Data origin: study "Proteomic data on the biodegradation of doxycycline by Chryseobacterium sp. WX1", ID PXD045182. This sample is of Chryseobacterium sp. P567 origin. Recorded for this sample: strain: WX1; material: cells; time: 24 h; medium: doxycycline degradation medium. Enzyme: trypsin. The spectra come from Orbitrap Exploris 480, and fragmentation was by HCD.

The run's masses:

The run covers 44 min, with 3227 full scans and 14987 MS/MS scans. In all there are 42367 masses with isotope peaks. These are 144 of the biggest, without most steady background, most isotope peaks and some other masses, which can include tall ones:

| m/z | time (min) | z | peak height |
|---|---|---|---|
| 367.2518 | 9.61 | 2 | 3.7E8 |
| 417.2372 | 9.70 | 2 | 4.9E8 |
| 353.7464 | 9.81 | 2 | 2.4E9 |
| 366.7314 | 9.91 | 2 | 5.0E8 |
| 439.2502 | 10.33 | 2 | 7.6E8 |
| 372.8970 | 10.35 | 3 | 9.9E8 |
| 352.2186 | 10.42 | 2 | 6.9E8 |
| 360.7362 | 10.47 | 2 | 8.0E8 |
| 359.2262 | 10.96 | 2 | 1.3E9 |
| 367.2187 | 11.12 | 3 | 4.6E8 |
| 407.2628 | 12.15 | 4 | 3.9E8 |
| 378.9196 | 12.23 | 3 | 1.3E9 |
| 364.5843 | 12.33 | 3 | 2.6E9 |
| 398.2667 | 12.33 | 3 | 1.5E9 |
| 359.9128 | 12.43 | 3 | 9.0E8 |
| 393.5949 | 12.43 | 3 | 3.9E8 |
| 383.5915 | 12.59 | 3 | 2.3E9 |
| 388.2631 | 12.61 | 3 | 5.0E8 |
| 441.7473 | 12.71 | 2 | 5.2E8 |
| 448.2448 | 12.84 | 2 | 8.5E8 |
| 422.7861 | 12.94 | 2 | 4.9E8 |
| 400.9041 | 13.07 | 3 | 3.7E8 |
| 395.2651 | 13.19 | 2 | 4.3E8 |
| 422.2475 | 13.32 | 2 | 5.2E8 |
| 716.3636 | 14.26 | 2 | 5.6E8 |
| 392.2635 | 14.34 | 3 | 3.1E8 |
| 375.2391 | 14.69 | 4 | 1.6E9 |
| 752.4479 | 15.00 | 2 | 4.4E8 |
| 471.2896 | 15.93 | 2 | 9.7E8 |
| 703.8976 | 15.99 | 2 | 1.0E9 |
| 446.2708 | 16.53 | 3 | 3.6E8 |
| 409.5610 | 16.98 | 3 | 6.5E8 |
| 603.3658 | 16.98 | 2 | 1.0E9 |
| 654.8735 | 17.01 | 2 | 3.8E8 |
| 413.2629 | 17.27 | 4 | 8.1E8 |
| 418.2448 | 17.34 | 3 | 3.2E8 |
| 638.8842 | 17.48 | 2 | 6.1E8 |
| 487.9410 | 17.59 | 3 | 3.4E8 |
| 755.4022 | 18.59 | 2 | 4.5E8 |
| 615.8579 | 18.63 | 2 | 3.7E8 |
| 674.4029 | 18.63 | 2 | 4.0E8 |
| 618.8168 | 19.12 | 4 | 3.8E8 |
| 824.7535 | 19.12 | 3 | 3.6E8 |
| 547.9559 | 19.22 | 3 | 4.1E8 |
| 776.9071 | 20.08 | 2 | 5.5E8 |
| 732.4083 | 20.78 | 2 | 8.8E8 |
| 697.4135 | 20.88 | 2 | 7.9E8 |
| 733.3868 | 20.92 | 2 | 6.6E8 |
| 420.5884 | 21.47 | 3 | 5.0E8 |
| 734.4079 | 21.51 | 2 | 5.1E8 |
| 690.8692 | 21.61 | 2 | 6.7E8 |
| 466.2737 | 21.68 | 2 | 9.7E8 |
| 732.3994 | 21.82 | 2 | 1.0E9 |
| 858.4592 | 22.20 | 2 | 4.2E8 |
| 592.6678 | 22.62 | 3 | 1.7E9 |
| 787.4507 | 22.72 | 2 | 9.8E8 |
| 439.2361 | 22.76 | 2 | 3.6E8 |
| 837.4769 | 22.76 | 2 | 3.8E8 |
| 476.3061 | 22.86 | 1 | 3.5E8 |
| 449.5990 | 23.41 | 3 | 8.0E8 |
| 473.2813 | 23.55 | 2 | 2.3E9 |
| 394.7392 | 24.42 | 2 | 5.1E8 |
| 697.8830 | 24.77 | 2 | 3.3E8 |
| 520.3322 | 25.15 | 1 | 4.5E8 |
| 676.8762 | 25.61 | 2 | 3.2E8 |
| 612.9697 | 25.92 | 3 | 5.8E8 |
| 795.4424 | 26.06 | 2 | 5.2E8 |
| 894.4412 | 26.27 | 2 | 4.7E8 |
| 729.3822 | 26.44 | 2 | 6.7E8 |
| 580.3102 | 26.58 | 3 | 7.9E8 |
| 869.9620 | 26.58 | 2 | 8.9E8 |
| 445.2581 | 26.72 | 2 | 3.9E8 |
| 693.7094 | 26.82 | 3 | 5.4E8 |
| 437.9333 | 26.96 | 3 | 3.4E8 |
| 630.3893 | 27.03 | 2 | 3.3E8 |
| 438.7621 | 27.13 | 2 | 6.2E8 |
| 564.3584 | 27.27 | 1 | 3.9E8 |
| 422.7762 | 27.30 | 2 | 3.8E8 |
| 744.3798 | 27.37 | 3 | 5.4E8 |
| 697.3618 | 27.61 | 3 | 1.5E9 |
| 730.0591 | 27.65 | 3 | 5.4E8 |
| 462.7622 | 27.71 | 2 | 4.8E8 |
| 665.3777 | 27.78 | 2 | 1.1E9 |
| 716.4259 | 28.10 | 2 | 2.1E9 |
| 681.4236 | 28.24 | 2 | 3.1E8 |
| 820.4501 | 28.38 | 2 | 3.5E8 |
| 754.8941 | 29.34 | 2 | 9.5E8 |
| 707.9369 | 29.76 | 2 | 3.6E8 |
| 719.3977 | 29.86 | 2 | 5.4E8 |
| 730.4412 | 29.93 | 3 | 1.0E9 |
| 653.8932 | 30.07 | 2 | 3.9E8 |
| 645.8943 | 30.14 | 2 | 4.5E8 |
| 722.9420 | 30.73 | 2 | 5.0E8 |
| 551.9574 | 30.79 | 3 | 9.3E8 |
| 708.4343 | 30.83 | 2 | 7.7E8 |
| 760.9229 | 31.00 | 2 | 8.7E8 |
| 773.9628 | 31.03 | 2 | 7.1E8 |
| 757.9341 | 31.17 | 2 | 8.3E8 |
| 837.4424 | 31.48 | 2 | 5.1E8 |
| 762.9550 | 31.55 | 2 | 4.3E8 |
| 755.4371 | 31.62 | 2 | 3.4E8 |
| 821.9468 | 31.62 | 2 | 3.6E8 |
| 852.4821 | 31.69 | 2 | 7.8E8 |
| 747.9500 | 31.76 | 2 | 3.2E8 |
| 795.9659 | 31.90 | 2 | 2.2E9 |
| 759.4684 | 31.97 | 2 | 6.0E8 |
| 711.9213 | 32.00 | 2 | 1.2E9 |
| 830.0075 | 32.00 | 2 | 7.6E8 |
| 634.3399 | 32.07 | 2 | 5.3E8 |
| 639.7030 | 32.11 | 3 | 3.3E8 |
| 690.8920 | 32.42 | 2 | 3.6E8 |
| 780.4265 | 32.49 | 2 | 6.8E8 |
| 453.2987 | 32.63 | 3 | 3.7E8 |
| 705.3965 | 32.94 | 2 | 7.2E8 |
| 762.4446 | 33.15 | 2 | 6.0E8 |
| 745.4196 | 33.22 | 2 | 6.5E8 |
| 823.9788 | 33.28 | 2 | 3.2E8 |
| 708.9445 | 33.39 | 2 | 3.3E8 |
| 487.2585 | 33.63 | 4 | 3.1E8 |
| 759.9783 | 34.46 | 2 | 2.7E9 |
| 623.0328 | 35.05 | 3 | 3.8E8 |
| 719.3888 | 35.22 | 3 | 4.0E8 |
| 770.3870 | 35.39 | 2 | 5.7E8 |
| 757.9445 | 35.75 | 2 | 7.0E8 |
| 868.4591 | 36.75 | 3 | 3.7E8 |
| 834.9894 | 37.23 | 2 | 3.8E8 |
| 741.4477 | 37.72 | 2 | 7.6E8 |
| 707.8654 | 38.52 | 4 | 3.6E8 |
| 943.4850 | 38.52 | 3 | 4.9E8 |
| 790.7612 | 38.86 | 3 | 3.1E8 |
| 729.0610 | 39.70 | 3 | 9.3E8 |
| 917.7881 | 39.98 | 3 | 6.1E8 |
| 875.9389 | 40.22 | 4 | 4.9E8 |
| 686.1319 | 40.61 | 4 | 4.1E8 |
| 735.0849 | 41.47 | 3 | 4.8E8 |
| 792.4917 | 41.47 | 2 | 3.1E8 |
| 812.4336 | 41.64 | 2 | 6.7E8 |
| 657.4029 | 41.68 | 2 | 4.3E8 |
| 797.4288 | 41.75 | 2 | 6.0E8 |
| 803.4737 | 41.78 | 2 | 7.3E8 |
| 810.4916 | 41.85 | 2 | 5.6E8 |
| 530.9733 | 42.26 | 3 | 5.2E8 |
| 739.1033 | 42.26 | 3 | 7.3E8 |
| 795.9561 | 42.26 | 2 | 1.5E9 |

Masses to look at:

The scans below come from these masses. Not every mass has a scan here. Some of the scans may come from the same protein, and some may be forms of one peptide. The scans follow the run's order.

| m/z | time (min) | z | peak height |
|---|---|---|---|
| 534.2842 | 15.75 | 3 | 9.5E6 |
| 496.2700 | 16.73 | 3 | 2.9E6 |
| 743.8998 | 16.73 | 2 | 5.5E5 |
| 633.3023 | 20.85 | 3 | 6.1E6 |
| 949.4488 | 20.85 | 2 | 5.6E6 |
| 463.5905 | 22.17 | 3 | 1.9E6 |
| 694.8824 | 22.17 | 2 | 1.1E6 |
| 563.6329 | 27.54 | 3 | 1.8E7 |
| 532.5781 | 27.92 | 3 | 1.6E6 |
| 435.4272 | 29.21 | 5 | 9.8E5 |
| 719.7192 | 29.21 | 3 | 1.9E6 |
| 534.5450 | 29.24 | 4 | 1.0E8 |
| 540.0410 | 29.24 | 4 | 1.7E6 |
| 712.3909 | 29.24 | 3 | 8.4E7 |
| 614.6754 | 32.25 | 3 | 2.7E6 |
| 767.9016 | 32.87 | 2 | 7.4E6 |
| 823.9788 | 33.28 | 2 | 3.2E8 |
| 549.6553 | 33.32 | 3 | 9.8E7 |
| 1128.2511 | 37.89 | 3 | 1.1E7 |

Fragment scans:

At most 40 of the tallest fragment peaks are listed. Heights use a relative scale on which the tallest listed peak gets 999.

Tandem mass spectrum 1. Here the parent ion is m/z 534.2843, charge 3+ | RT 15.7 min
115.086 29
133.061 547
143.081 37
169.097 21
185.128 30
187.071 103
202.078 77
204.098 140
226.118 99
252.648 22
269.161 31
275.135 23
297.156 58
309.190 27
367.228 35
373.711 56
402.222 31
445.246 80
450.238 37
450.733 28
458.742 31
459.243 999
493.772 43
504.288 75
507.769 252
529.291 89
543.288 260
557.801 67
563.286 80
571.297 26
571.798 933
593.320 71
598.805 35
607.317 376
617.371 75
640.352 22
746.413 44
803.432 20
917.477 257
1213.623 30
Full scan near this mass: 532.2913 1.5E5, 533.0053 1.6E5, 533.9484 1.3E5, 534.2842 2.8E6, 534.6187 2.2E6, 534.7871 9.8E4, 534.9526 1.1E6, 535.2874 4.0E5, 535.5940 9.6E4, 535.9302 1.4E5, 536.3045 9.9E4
Ranked matches:
  [TMT6plex]-HHIEGNPAGAIAAN, probability 0.99
Protein: BrxA/BrxB family bacilliredoxin (EG352_14525, A0A1Z3W628, Chryseobacterium indologenes)
Peak labels: y1 +N at 133.061; y2 +A at 204.098; y3 +A at 275.135; b1 +[TMT6plex]-H at 367.228; b2 +H at 504.288; b2²⁺ at 252.648; b3 +I at 617.371; b3²⁺ at 309.190; b4 +E at 746.413; b4²⁺ at 373.711; b5 +G at 803.432; b5²⁺ at 402.222; b6 +N at 917.477; b6²⁺ at 459.243; b7²⁺ +P at 507.769; b8²⁺ +A at 543.288; b9²⁺ +G at 571.798; b10 +A at 1213.623; b10²⁺ at 607.317; y2-NH3 at 187.071; b6-H2O²⁺ at 450.238; b6-NH3²⁺ at 450.733; b9-NH3²⁺ at 563.286; b10-NH3²⁺ at 598.805; internal AA-CO at 115.086; internal AA at 143.081; internal PA at 169.097; internal AI at 185.128; internal PAG at 226.118; internal PAGA at 297.156

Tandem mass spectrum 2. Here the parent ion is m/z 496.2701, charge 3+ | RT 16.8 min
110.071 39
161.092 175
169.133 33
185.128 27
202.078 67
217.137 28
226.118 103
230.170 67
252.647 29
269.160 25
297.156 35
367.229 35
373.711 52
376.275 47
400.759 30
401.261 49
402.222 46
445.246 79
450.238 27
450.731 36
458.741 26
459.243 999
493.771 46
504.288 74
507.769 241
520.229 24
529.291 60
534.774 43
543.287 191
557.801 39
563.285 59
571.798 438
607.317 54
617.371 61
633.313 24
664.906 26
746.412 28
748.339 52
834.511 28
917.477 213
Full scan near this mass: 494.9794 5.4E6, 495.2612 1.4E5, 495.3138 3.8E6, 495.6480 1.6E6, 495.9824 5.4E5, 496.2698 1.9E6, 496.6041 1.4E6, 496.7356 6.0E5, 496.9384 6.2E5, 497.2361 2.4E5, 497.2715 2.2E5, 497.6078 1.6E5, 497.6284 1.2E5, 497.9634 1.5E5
Relative to scan 1, the neutral mass is about 114.04 Da lighter. Recurring here: that scan's b4²⁺, b5²⁺, b6, b6²⁺, b7²⁺, b8²⁺, b9²⁺ and b10²⁺. Moved by the same mass: scan 1's y3 to 161.092 (y2 here).
Ranked matches:
  [TMT6plex]-HHIEGNPAGAIAA, probability 0.99
Protein: BrxA/BrxB family bacilliredoxin (EG352_14525, A0A1Z3W628, Chryseobacterium indologenes)
Peak labels: y2 +AA at 161.092; b1 +[TMT6plex]-H at 367.229; b2 +H at 504.288; b2²⁺ at 252.647; b3 +I at 617.371; b4 +E at 746.412; b4²⁺ at 373.711; b5²⁺ +G at 402.222; b6 +N at 917.477; b6²⁺ at 459.243; b7²⁺ +P at 507.769; b8²⁺ +A at 543.287; b9²⁺ +G at 571.798; b10²⁺ +A at 607.317; b6-H2O²⁺ at 450.238; b6-NH3²⁺ at 450.731; b8-NH3²⁺ at 534.774; b9-NH3²⁺ at 563.285; internal AI at 185.128; internal PAG at 226.118; internal PAGA at 297.156; immonium H at 110.071; tag ion at 230.170

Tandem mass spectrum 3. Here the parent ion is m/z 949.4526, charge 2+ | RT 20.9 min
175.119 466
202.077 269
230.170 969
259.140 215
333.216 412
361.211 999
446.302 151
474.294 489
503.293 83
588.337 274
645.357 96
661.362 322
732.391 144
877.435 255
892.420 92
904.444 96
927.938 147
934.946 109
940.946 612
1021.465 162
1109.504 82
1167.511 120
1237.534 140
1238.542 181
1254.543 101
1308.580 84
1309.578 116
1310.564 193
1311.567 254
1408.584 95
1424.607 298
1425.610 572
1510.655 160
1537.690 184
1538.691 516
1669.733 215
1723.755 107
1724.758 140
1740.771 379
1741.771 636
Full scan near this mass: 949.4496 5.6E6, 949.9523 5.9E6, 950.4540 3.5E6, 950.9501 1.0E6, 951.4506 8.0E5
Ranked matches:
  [TMT6plex]-MINGSC[Carbamidomethyl]ESEASGGITR, probability 0.99
Protein: nicotinate-nucleotide diphosphorylase (carboxylating) (nadC, A0A411DR94, Chryseobacterium indologenes)
Peak labels: y1 +R at 175.119; y5 at 503.293; y7 +AS at 661.362; y9 +SE at 877.435; y13 at 1310.564; y14 +N at 1424.607; y15 +I at 1537.690; b1 +[TMT6plex]-M at 361.211; b2 +I at 474.294; b3 +N at 588.337; b4 +G at 645.357; b5 +S at 732.391; b6 +C[Carbamidomethyl] at 892.420; b7 +E at 1021.465; b9 +SE at 1237.534; b10 +A at 1308.580; y2-NH3 at 259.140; a1 at 333.216; a2 at 446.302; prec-NH3²⁺ at 940.946; tag ion at 230.170; b9 iso1 at 1238.542; b10 iso1 at 1309.578; y13 iso1 at 1311.567

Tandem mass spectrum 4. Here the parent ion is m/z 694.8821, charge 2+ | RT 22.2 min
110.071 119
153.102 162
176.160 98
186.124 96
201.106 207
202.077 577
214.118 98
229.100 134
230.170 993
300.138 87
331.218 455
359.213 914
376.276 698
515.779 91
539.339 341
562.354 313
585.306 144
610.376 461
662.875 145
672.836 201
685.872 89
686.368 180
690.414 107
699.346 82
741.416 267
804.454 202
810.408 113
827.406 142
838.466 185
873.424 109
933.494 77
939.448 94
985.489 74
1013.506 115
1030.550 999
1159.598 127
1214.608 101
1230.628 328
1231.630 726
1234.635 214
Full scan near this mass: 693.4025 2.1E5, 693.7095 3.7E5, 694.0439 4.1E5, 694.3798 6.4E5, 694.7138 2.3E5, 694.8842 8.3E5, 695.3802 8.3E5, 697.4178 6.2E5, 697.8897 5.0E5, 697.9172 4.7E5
Ranked matches:
  [TMT6plex]-EPENQWK[TMT6plex], probability 0.99
Protein: Gliding motility protein GldB (EU348_04440, A0A411DJD2, Chryseobacterium indologenes)
Peak labels: y1 +K[TMT6plex] at 376.276; y2 +W at 562.354; y3 +Q at 690.414; y4 +N at 804.454; y5 +E at 933.494; y6 +P at 1030.550; y6²⁺ at 515.779; b1 +[TMT6plex]-E at 359.213; b3 +PE at 585.306; b4 +N at 699.346; b5 +Q at 827.406; a1 at 331.218; prec-H2O²⁺ at 685.872; prec-NH3²⁺ at 686.368; tag ion at 230.170

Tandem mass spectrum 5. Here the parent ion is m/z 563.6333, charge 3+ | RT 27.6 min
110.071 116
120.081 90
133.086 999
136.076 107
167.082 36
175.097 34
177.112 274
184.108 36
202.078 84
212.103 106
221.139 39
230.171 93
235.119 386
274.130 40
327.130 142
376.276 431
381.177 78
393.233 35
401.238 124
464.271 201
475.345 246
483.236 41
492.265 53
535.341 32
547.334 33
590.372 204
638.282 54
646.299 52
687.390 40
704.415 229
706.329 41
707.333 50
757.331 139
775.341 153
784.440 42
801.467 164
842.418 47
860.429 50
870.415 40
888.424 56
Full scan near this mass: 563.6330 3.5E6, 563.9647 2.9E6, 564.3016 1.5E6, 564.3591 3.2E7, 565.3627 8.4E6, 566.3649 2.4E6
Ranked matches:
  HPTFYEIPNDVK[TMT6plex], probability 0.99
Protein: 1,2-phenylacetyl-CoA epoxidase subunit B (EU348_20030, A0A411DSN4, Chryseobacterium indologenes)
Peak labels: y1 +K[TMT6plex] at 376.276; y2 +V at 475.345; y3 +D at 590.372; y4 +N at 704.415; y5 +P at 801.467; y5²⁺ at 401.238; b2 +HP at 235.119; b4 +TF at 483.236; b5 +Y at 646.299; b6 +E at 775.341; b7 +I at 888.424; y4-NH3 at 687.390; y5-NH3 at 784.440; b6-H2O at 757.331; b7-H2O at 870.415; a7 at 860.429; internal PN-CO at 184.108; internal PN at 212.103; internal PND at 327.130; internal PTFYE at 638.282; immonium H at 110.071; immonium F at 120.081; immonium Y at 136.076; tag ion at 230.171

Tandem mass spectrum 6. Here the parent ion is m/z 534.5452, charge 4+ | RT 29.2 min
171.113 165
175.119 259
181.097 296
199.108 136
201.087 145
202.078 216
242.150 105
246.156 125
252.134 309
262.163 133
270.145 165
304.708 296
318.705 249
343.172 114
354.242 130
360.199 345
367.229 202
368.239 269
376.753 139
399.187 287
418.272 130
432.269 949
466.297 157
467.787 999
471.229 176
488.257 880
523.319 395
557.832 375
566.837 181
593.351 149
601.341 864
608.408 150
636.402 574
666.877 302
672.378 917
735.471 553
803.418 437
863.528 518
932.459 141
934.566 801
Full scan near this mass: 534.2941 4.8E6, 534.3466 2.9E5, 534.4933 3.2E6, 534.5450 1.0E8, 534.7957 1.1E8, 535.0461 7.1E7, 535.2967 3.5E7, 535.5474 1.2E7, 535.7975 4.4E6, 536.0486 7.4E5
Ranked matches:
  [TMT6plex]-HVGIVQAPTAEMALQNAR, probability 0.99
Protein: 1,2-phenylacetyl-CoA epoxidase subunit B (EU348_20030, A0A411DSN4, Chryseobacterium indologenes)
Peak labels: y1 +R at 175.119; y2 +A at 246.156; y3 +N at 360.199; y4 +Q at 488.257; y5 +L at 601.341; y6 +A at 672.378; y7 +M at 803.418; y8 +E at 932.459; b1 +[TMT6plex]-H at 367.229; b2 +V at 466.297; b3 +G at 523.319; b3²⁺ at 262.163; b4 +I at 636.402; b4²⁺ at 318.705; b5 +V at 735.471; b5²⁺ at 368.239; b6 +Q at 863.528; b6²⁺ at 432.269; b7 +A at 934.566; b7²⁺ at 467.787; b9²⁺ +PT at 566.837; b11²⁺ +AE at 666.877; y3-NH3 at 343.172; y4-NH3 at 471.229; b9-H2O²⁺ at 557.832; b10-H2O²⁺ at 593.351; a4 at 608.408; internal GI at 171.113; internal PT-H2O at 181.097; internal PT at 199.108; internal AE at 201.087; internal LQ at 242.150; internal APT-H2O at 252.134; internal APT at 270.145; internal PTAE at 399.187

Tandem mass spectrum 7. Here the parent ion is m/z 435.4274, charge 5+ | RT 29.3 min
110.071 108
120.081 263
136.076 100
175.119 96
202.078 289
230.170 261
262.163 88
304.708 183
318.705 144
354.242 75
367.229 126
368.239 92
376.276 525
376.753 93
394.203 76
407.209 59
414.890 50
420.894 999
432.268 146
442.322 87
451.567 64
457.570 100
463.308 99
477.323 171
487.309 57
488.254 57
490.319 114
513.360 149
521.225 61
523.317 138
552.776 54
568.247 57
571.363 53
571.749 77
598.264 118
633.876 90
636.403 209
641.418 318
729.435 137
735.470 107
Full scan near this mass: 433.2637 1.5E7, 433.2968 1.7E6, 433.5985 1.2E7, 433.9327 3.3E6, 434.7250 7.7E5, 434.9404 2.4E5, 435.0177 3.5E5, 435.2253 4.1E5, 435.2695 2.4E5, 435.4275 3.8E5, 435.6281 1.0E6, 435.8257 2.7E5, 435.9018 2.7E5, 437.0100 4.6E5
Against scan 6, the neutral mass is about 37.95 Da heavier. Shared peaks include that scan's b3²⁺, b4, b4²⁺, b5, b5²⁺, b6²⁺, y1 and y4.
Ranked matches:
  [TMT6plex]-HVGIVQAPTAEMALQNAR with a calcium ion in place of two protons (+37.947 Da) (unlocalised), probability 0.90
Protein: 1,2-phenylacetyl-CoA epoxidase subunit B (EU348_20030, A0A411DSN4, Chryseobacterium indologenes)
Peak labels: y1 +R at 175.119; y4 +QNA at 488.254; y9²⁺ at 521.225; y10²⁺ +T at 571.749; b1 +[TMT6plex]-H at 367.229; b3 +VG at 523.317; b3²⁺ at 262.163; b4 +I at 636.403; b4²⁺ at 318.705; b5 +V at 735.470; b5²⁺ at 368.239; b6²⁺ +Q at 432.268; immonium H at 110.071; tag ion at 230.170

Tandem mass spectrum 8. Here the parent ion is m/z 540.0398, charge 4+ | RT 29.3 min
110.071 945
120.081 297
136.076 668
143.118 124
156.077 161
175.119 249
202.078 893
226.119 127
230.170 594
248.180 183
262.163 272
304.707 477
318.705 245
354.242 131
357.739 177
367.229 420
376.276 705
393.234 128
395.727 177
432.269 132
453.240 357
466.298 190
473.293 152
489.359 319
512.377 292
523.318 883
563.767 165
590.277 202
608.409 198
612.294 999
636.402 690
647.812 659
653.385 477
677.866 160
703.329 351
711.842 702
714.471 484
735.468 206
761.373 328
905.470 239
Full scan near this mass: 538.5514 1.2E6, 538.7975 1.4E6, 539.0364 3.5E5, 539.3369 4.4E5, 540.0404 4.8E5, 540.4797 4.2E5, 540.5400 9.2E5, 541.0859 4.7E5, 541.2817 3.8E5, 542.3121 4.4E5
Compared with scan 6, this peptide measures about 21.98 Da heavier. Recurring here: scan 6's b2, b3, b3²⁺, b4, b4²⁺, b5, b6²⁺ and y1. Moved by the same mass, divided by the ion's charge: that scan's b11²⁺ to 677.866.
Ranked matches:
  [TMT6plex]-HVGIVQAPTAEMALQNAR + a sodium ion in place of a proton (+21.982 Da) (site open), probability 0.90
Protein: 1,2-phenylacetyl-CoA epoxidase subunit B (EU348_20030, A0A411DSN4, Chryseobacterium indologenes)
Peak labels: y1 +R at 175.119; y10²⁺ at 563.767; y11²⁺ +P at 612.294; y12²⁺ +A at 647.812; y13²⁺ +Q at 711.842; y14²⁺ +V at 761.373; b1 +[TMT6plex]-H at 367.229; b2 +V at 466.298; b3 +G at 523.318; b3²⁺ at 262.163; b4 +I at 636.402; b4²⁺ at 318.705; b5 +V at 735.468; b6²⁺ +Q at 432.269; b11²⁺ at 677.866; y13-NH3²⁺ at 703.329; a4 at 608.409; immonium H at 110.071; tag ion at 230.170

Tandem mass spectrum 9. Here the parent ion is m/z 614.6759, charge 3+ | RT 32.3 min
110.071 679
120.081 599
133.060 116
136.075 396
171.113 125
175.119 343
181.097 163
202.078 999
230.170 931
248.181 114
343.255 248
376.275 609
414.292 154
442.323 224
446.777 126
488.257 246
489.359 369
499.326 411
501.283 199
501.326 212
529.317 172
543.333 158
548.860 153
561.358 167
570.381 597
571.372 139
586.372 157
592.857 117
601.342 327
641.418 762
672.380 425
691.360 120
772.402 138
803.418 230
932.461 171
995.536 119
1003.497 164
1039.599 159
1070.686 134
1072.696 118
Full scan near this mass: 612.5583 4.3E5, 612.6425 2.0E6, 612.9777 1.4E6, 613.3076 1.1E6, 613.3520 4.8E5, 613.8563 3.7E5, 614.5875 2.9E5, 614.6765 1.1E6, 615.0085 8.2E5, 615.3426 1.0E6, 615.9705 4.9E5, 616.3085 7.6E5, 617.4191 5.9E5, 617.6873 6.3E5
Relative to scan 6, the neutral mass is about 293.15 Da lighter. The peaks in common include that scan's y1, y4, y5, y6, y7 and y8. Moved by the same mass: that scan's b4 to 343.255 (b1 here), b5 to 442.323 (b2 here), b6 to 570.381 (b3 here), b7 to 641.418 (b4 here).
Ranked matches:
  [TMT6plex]-IVQAPTAEMALQNAR, probability 0.99
Protein: 1,2-phenylacetyl-CoA epoxidase subunit B (EU348_20030, A0A411DSN4, Chryseobacterium indologenes)
Peak labels: y1 +R at 175.119; y4 +QNA at 488.257; y5 +L at 601.342; y6 +A at 672.380; y7 +M at 803.418; y8 +E at 932.461; y9 +A at 1003.497; b1 +[TMT6plex]-I at 343.255; b2 +V at 442.323; b3 +Q at 570.381; b4 +A at 641.418; b8 at 1039.599; tag ion at 230.170

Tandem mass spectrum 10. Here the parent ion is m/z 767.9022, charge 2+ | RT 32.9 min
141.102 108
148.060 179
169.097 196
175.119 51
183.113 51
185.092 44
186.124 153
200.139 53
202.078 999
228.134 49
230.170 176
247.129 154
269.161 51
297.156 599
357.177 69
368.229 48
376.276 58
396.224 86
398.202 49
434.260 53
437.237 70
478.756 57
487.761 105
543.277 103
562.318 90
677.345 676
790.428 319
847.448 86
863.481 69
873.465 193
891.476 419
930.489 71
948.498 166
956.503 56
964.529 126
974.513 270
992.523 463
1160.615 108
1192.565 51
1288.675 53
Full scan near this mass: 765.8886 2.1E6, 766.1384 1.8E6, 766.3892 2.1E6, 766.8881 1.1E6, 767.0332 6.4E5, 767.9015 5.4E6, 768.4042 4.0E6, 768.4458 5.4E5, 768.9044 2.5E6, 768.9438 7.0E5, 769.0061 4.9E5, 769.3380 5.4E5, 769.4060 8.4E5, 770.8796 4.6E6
Ranked matches:
  [TMT6plex]-GFQDLTTPAQVE, probability 0.99
Protein: BrxA/BrxB family bacilliredoxin (EG352_14525, A0A1Z3W628, Chryseobacterium indologenes)
Peak labels: y1 +E at 148.060; y2 +V at 247.129; y5 +PAQ at 543.277; b2 +[TMT6plex]-GF at 434.260; b3 +Q at 562.318; b4 +D at 677.345; b5 +L at 790.428; b6 +T at 891.476; b7 +T at 992.523; b9 +PA at 1160.615; b10 +Q at 1288.675; y3-H2O at 357.177; b6-H2O at 873.465; b7-H2O at 974.513; a6 at 863.481; a7 at 964.529; internal PA-CO at 141.102; internal PA at 169.097; internal QV-CO at 200.139; internal QV at 228.134; internal PAQ at 297.156; internal PAQV at 396.224; internal TPAQ at 398.202; tag ion at 230.170

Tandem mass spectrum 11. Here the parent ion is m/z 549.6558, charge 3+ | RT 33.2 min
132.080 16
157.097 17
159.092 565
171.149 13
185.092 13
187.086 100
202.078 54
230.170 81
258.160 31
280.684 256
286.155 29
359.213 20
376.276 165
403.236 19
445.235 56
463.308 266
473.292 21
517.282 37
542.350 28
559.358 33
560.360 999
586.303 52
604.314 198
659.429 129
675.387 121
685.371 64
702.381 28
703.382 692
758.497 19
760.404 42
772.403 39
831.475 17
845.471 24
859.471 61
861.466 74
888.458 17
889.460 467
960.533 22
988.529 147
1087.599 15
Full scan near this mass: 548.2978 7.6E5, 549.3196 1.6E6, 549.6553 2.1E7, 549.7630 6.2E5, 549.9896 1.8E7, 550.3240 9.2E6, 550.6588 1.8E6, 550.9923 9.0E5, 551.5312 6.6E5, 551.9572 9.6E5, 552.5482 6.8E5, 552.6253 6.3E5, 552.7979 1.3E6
Ranked matches:
  [TMT6plex]-EGTSVWVVPSK[TMT6plex], probability 0.99
Protein: 1,2-phenylacetyl-CoA epoxidase subunit B (EU348_20030, A0A411DSN4, Chryseobacterium indologenes)
Peak labels: y1 +K[TMT6plex] at 376.276; y2 +S at 463.308; y3 +P at 560.360; y3²⁺ at 280.684; y4 +V at 659.429; y5 +V at 758.497; b1 +[TMT6plex]-E at 359.213; b3 +GT at 517.282; b4 +S at 604.314; b5 +V at 703.382; b6 +W at 889.460; b7 +V at 988.529; b8 +V at 1087.599; y3-H2O at 542.350; b4-H2O at 586.303; b5-H2O at 685.371; a5 at 675.387; a6 at 861.466; a7 at 960.533; internal PS-CO at 157.097; internal PS at 185.092; internal VW-CO at 258.160; internal VW at 286.155; immonium W at 159.092; tag ion at 230.170

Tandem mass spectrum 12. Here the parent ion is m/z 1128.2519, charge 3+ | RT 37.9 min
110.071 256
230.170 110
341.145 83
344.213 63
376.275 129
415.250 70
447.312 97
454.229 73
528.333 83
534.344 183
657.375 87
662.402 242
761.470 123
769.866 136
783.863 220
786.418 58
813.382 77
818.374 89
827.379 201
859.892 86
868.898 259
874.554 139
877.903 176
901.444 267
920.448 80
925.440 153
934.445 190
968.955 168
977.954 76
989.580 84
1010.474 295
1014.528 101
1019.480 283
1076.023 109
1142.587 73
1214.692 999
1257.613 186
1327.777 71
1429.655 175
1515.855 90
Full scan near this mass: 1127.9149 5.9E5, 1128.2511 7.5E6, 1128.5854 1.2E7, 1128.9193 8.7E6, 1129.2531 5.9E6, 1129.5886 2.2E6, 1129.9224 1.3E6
Ranked matches:
  [TMT6plex]-NALEEDIQDGDHSTLSTIPQDLVQSAK[TMT6plex], probability 0.99
Protein: nicotinate-nucleotide diphosphorylase (carboxylating) (nadC, A0A411DR94, Chryseobacterium indologenes)
Peak labels: y1 +K[TMT6plex] at 376.275; y2 +A at 447.312; y3 +S at 534.344; y4 +Q at 662.402; y5 +V at 761.470; y6 +L at 874.554; y7 +D at 989.580; y9 +PQ at 1214.692; y10 +I at 1327.777; y12 +ST at 1515.855; b1 +[TMT6plex]-N at 344.213; b2 +A at 415.250; b3 +L at 528.333; b4 +E at 657.375; b5 +E at 786.418; b6 +D at 901.444; b7 +I at 1014.528; b8 +Q at 1142.587; b9 +D at 1257.613; b11 +GD at 1429.655; b12²⁺ +H at 783.863; b13²⁺ +S at 827.379; b14²⁺ +T at 877.903; b15²⁺ +L at 934.445; b16²⁺ +S at 977.954; b13-H2O²⁺ at 818.374; b14-H2O²⁺ at 868.898; b15-H2O²⁺ at 925.440; b16-H2O²⁺ at 968.955; b17-H2O²⁺ at 1019.480; b18-H2O²⁺ at 1076.023; internal PQD at 341.145; internal IPQD at 454.229; immonium H at 110.071; tag ion at 230.170

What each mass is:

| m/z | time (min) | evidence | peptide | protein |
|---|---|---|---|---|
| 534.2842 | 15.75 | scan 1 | [TMT6plex]-HHIEGNPAGAIAAN | BrxA/BrxB family bacilliredoxin (A0A1Z3W628) |
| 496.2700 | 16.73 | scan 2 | [TMT6plex]-HHIEGNPAGAIAA | BrxA/BrxB family bacilliredoxin (A0A1Z3W628) |
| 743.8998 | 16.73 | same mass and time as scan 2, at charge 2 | [TMT6plex]-HHIEGNPAGAIAA | BrxA/BrxB family bacilliredoxin (A0A1Z3W628) |
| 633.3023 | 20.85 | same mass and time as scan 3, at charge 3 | [TMT6plex]-MINGSC[Carbamidomethyl]ESEASGGITR | nadC |
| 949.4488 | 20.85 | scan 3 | [TMT6plex]-MINGSC[Carbamidomethyl]ESEASGGITR | nadC |
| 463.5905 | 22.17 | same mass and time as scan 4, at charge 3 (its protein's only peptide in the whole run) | [TMT6plex]-EPENQWK[TMT6plex] | Gliding motility protein GldB (A0A411DJD2) (rests on one peptide) |
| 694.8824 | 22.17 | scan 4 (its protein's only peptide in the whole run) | [TMT6plex]-EPENQWK[TMT6plex] | Gliding motility protein GldB (A0A411DJD2) (rests on one peptide) |
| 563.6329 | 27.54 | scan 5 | HPTFYEIPNDVK[TMT6plex] | 1,2-phenylacetyl-CoA epoxidase subunit B (A0A411DSN4) |
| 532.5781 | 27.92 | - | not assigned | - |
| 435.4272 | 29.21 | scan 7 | [TMT6plex]-HVGIVQAPTAEMALQNAR with a calcium ion in place of two protons (+37.947 Da) (unlocalised) | 1,2-phenylacetyl-CoA epoxidase subunit B (A0A411DSN4) |
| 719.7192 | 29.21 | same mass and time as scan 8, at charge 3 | [TMT6plex]-HVGIVQAPTAEMALQNAR and a sodium ion in place of a proton (+21.982 Da), position not fixed by the fragments | 1,2-phenylacetyl-CoA epoxidase subunit B (A0A411DSN4) |
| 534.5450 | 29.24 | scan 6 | [TMT6plex]-HVGIVQAPTAEMALQNAR | 1,2-phenylacetyl-CoA epoxidase subunit B (A0A411DSN4) |
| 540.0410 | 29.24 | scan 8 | [TMT6plex]-HVGIVQAPTAEMALQNAR and a sodium ion in place of a proton (+21.982 Da), position not fixed by the fragments | 1,2-phenylacetyl-CoA epoxidase subunit B (A0A411DSN4) |
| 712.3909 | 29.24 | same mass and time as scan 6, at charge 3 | [TMT6plex]-HVGIVQAPTAEMALQNAR | 1,2-phenylacetyl-CoA epoxidase subunit B (A0A411DSN4) |
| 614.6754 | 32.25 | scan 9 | [TMT6plex]-IVQAPTAEMALQNAR | 1,2-phenylacetyl-CoA epoxidase subunit B (A0A411DSN4) |
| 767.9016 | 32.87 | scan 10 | [TMT6plex]-GFQDLTTPAQVE | BrxA/BrxB family bacilliredoxin (A0A1Z3W628) |
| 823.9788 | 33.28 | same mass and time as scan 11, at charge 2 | [TMT6plex]-EGTSVWVVPSK[TMT6plex] | 1,2-phenylacetyl-CoA epoxidase subunit B (A0A411DSN4) |
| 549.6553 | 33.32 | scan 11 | [TMT6plex]-EGTSVWVVPSK[TMT6plex] | 1,2-phenylacetyl-CoA epoxidase subunit B (A0A411DSN4) |
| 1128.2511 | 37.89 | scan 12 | [TMT6plex]-NALEEDIQDGDHSTLSTIPQDLVQSAK[TMT6plex] | nadC |

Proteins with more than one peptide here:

- Scans 1, 2 and 10: 3 peptides of BrxA/BrxB family bacilliredoxin (EG352_14525, A0A1Z3W628, Chryseobacterium indologenes). These scans cover residues 18-29 and 114-127 of its 136 residues.
- Scans 3 and 12: 2 peptides of nicotinate-nucleotide diphosphorylase (carboxylating) (nadC, A0A411DR94, Chryseobacterium indologenes). These scans cover residues 18-44 and 237-252 of its 286 residues.
- Scans 5, 6, 7, 8, 9 and 11: 4 peptides of 1,2-phenylacetyl-CoA epoxidase subunit B (EU348_20030, A0A411DSN4, Chryseobacterium indologenes). These scans cover residues 21-38, 46-56 and 80-91 of its 93 residues.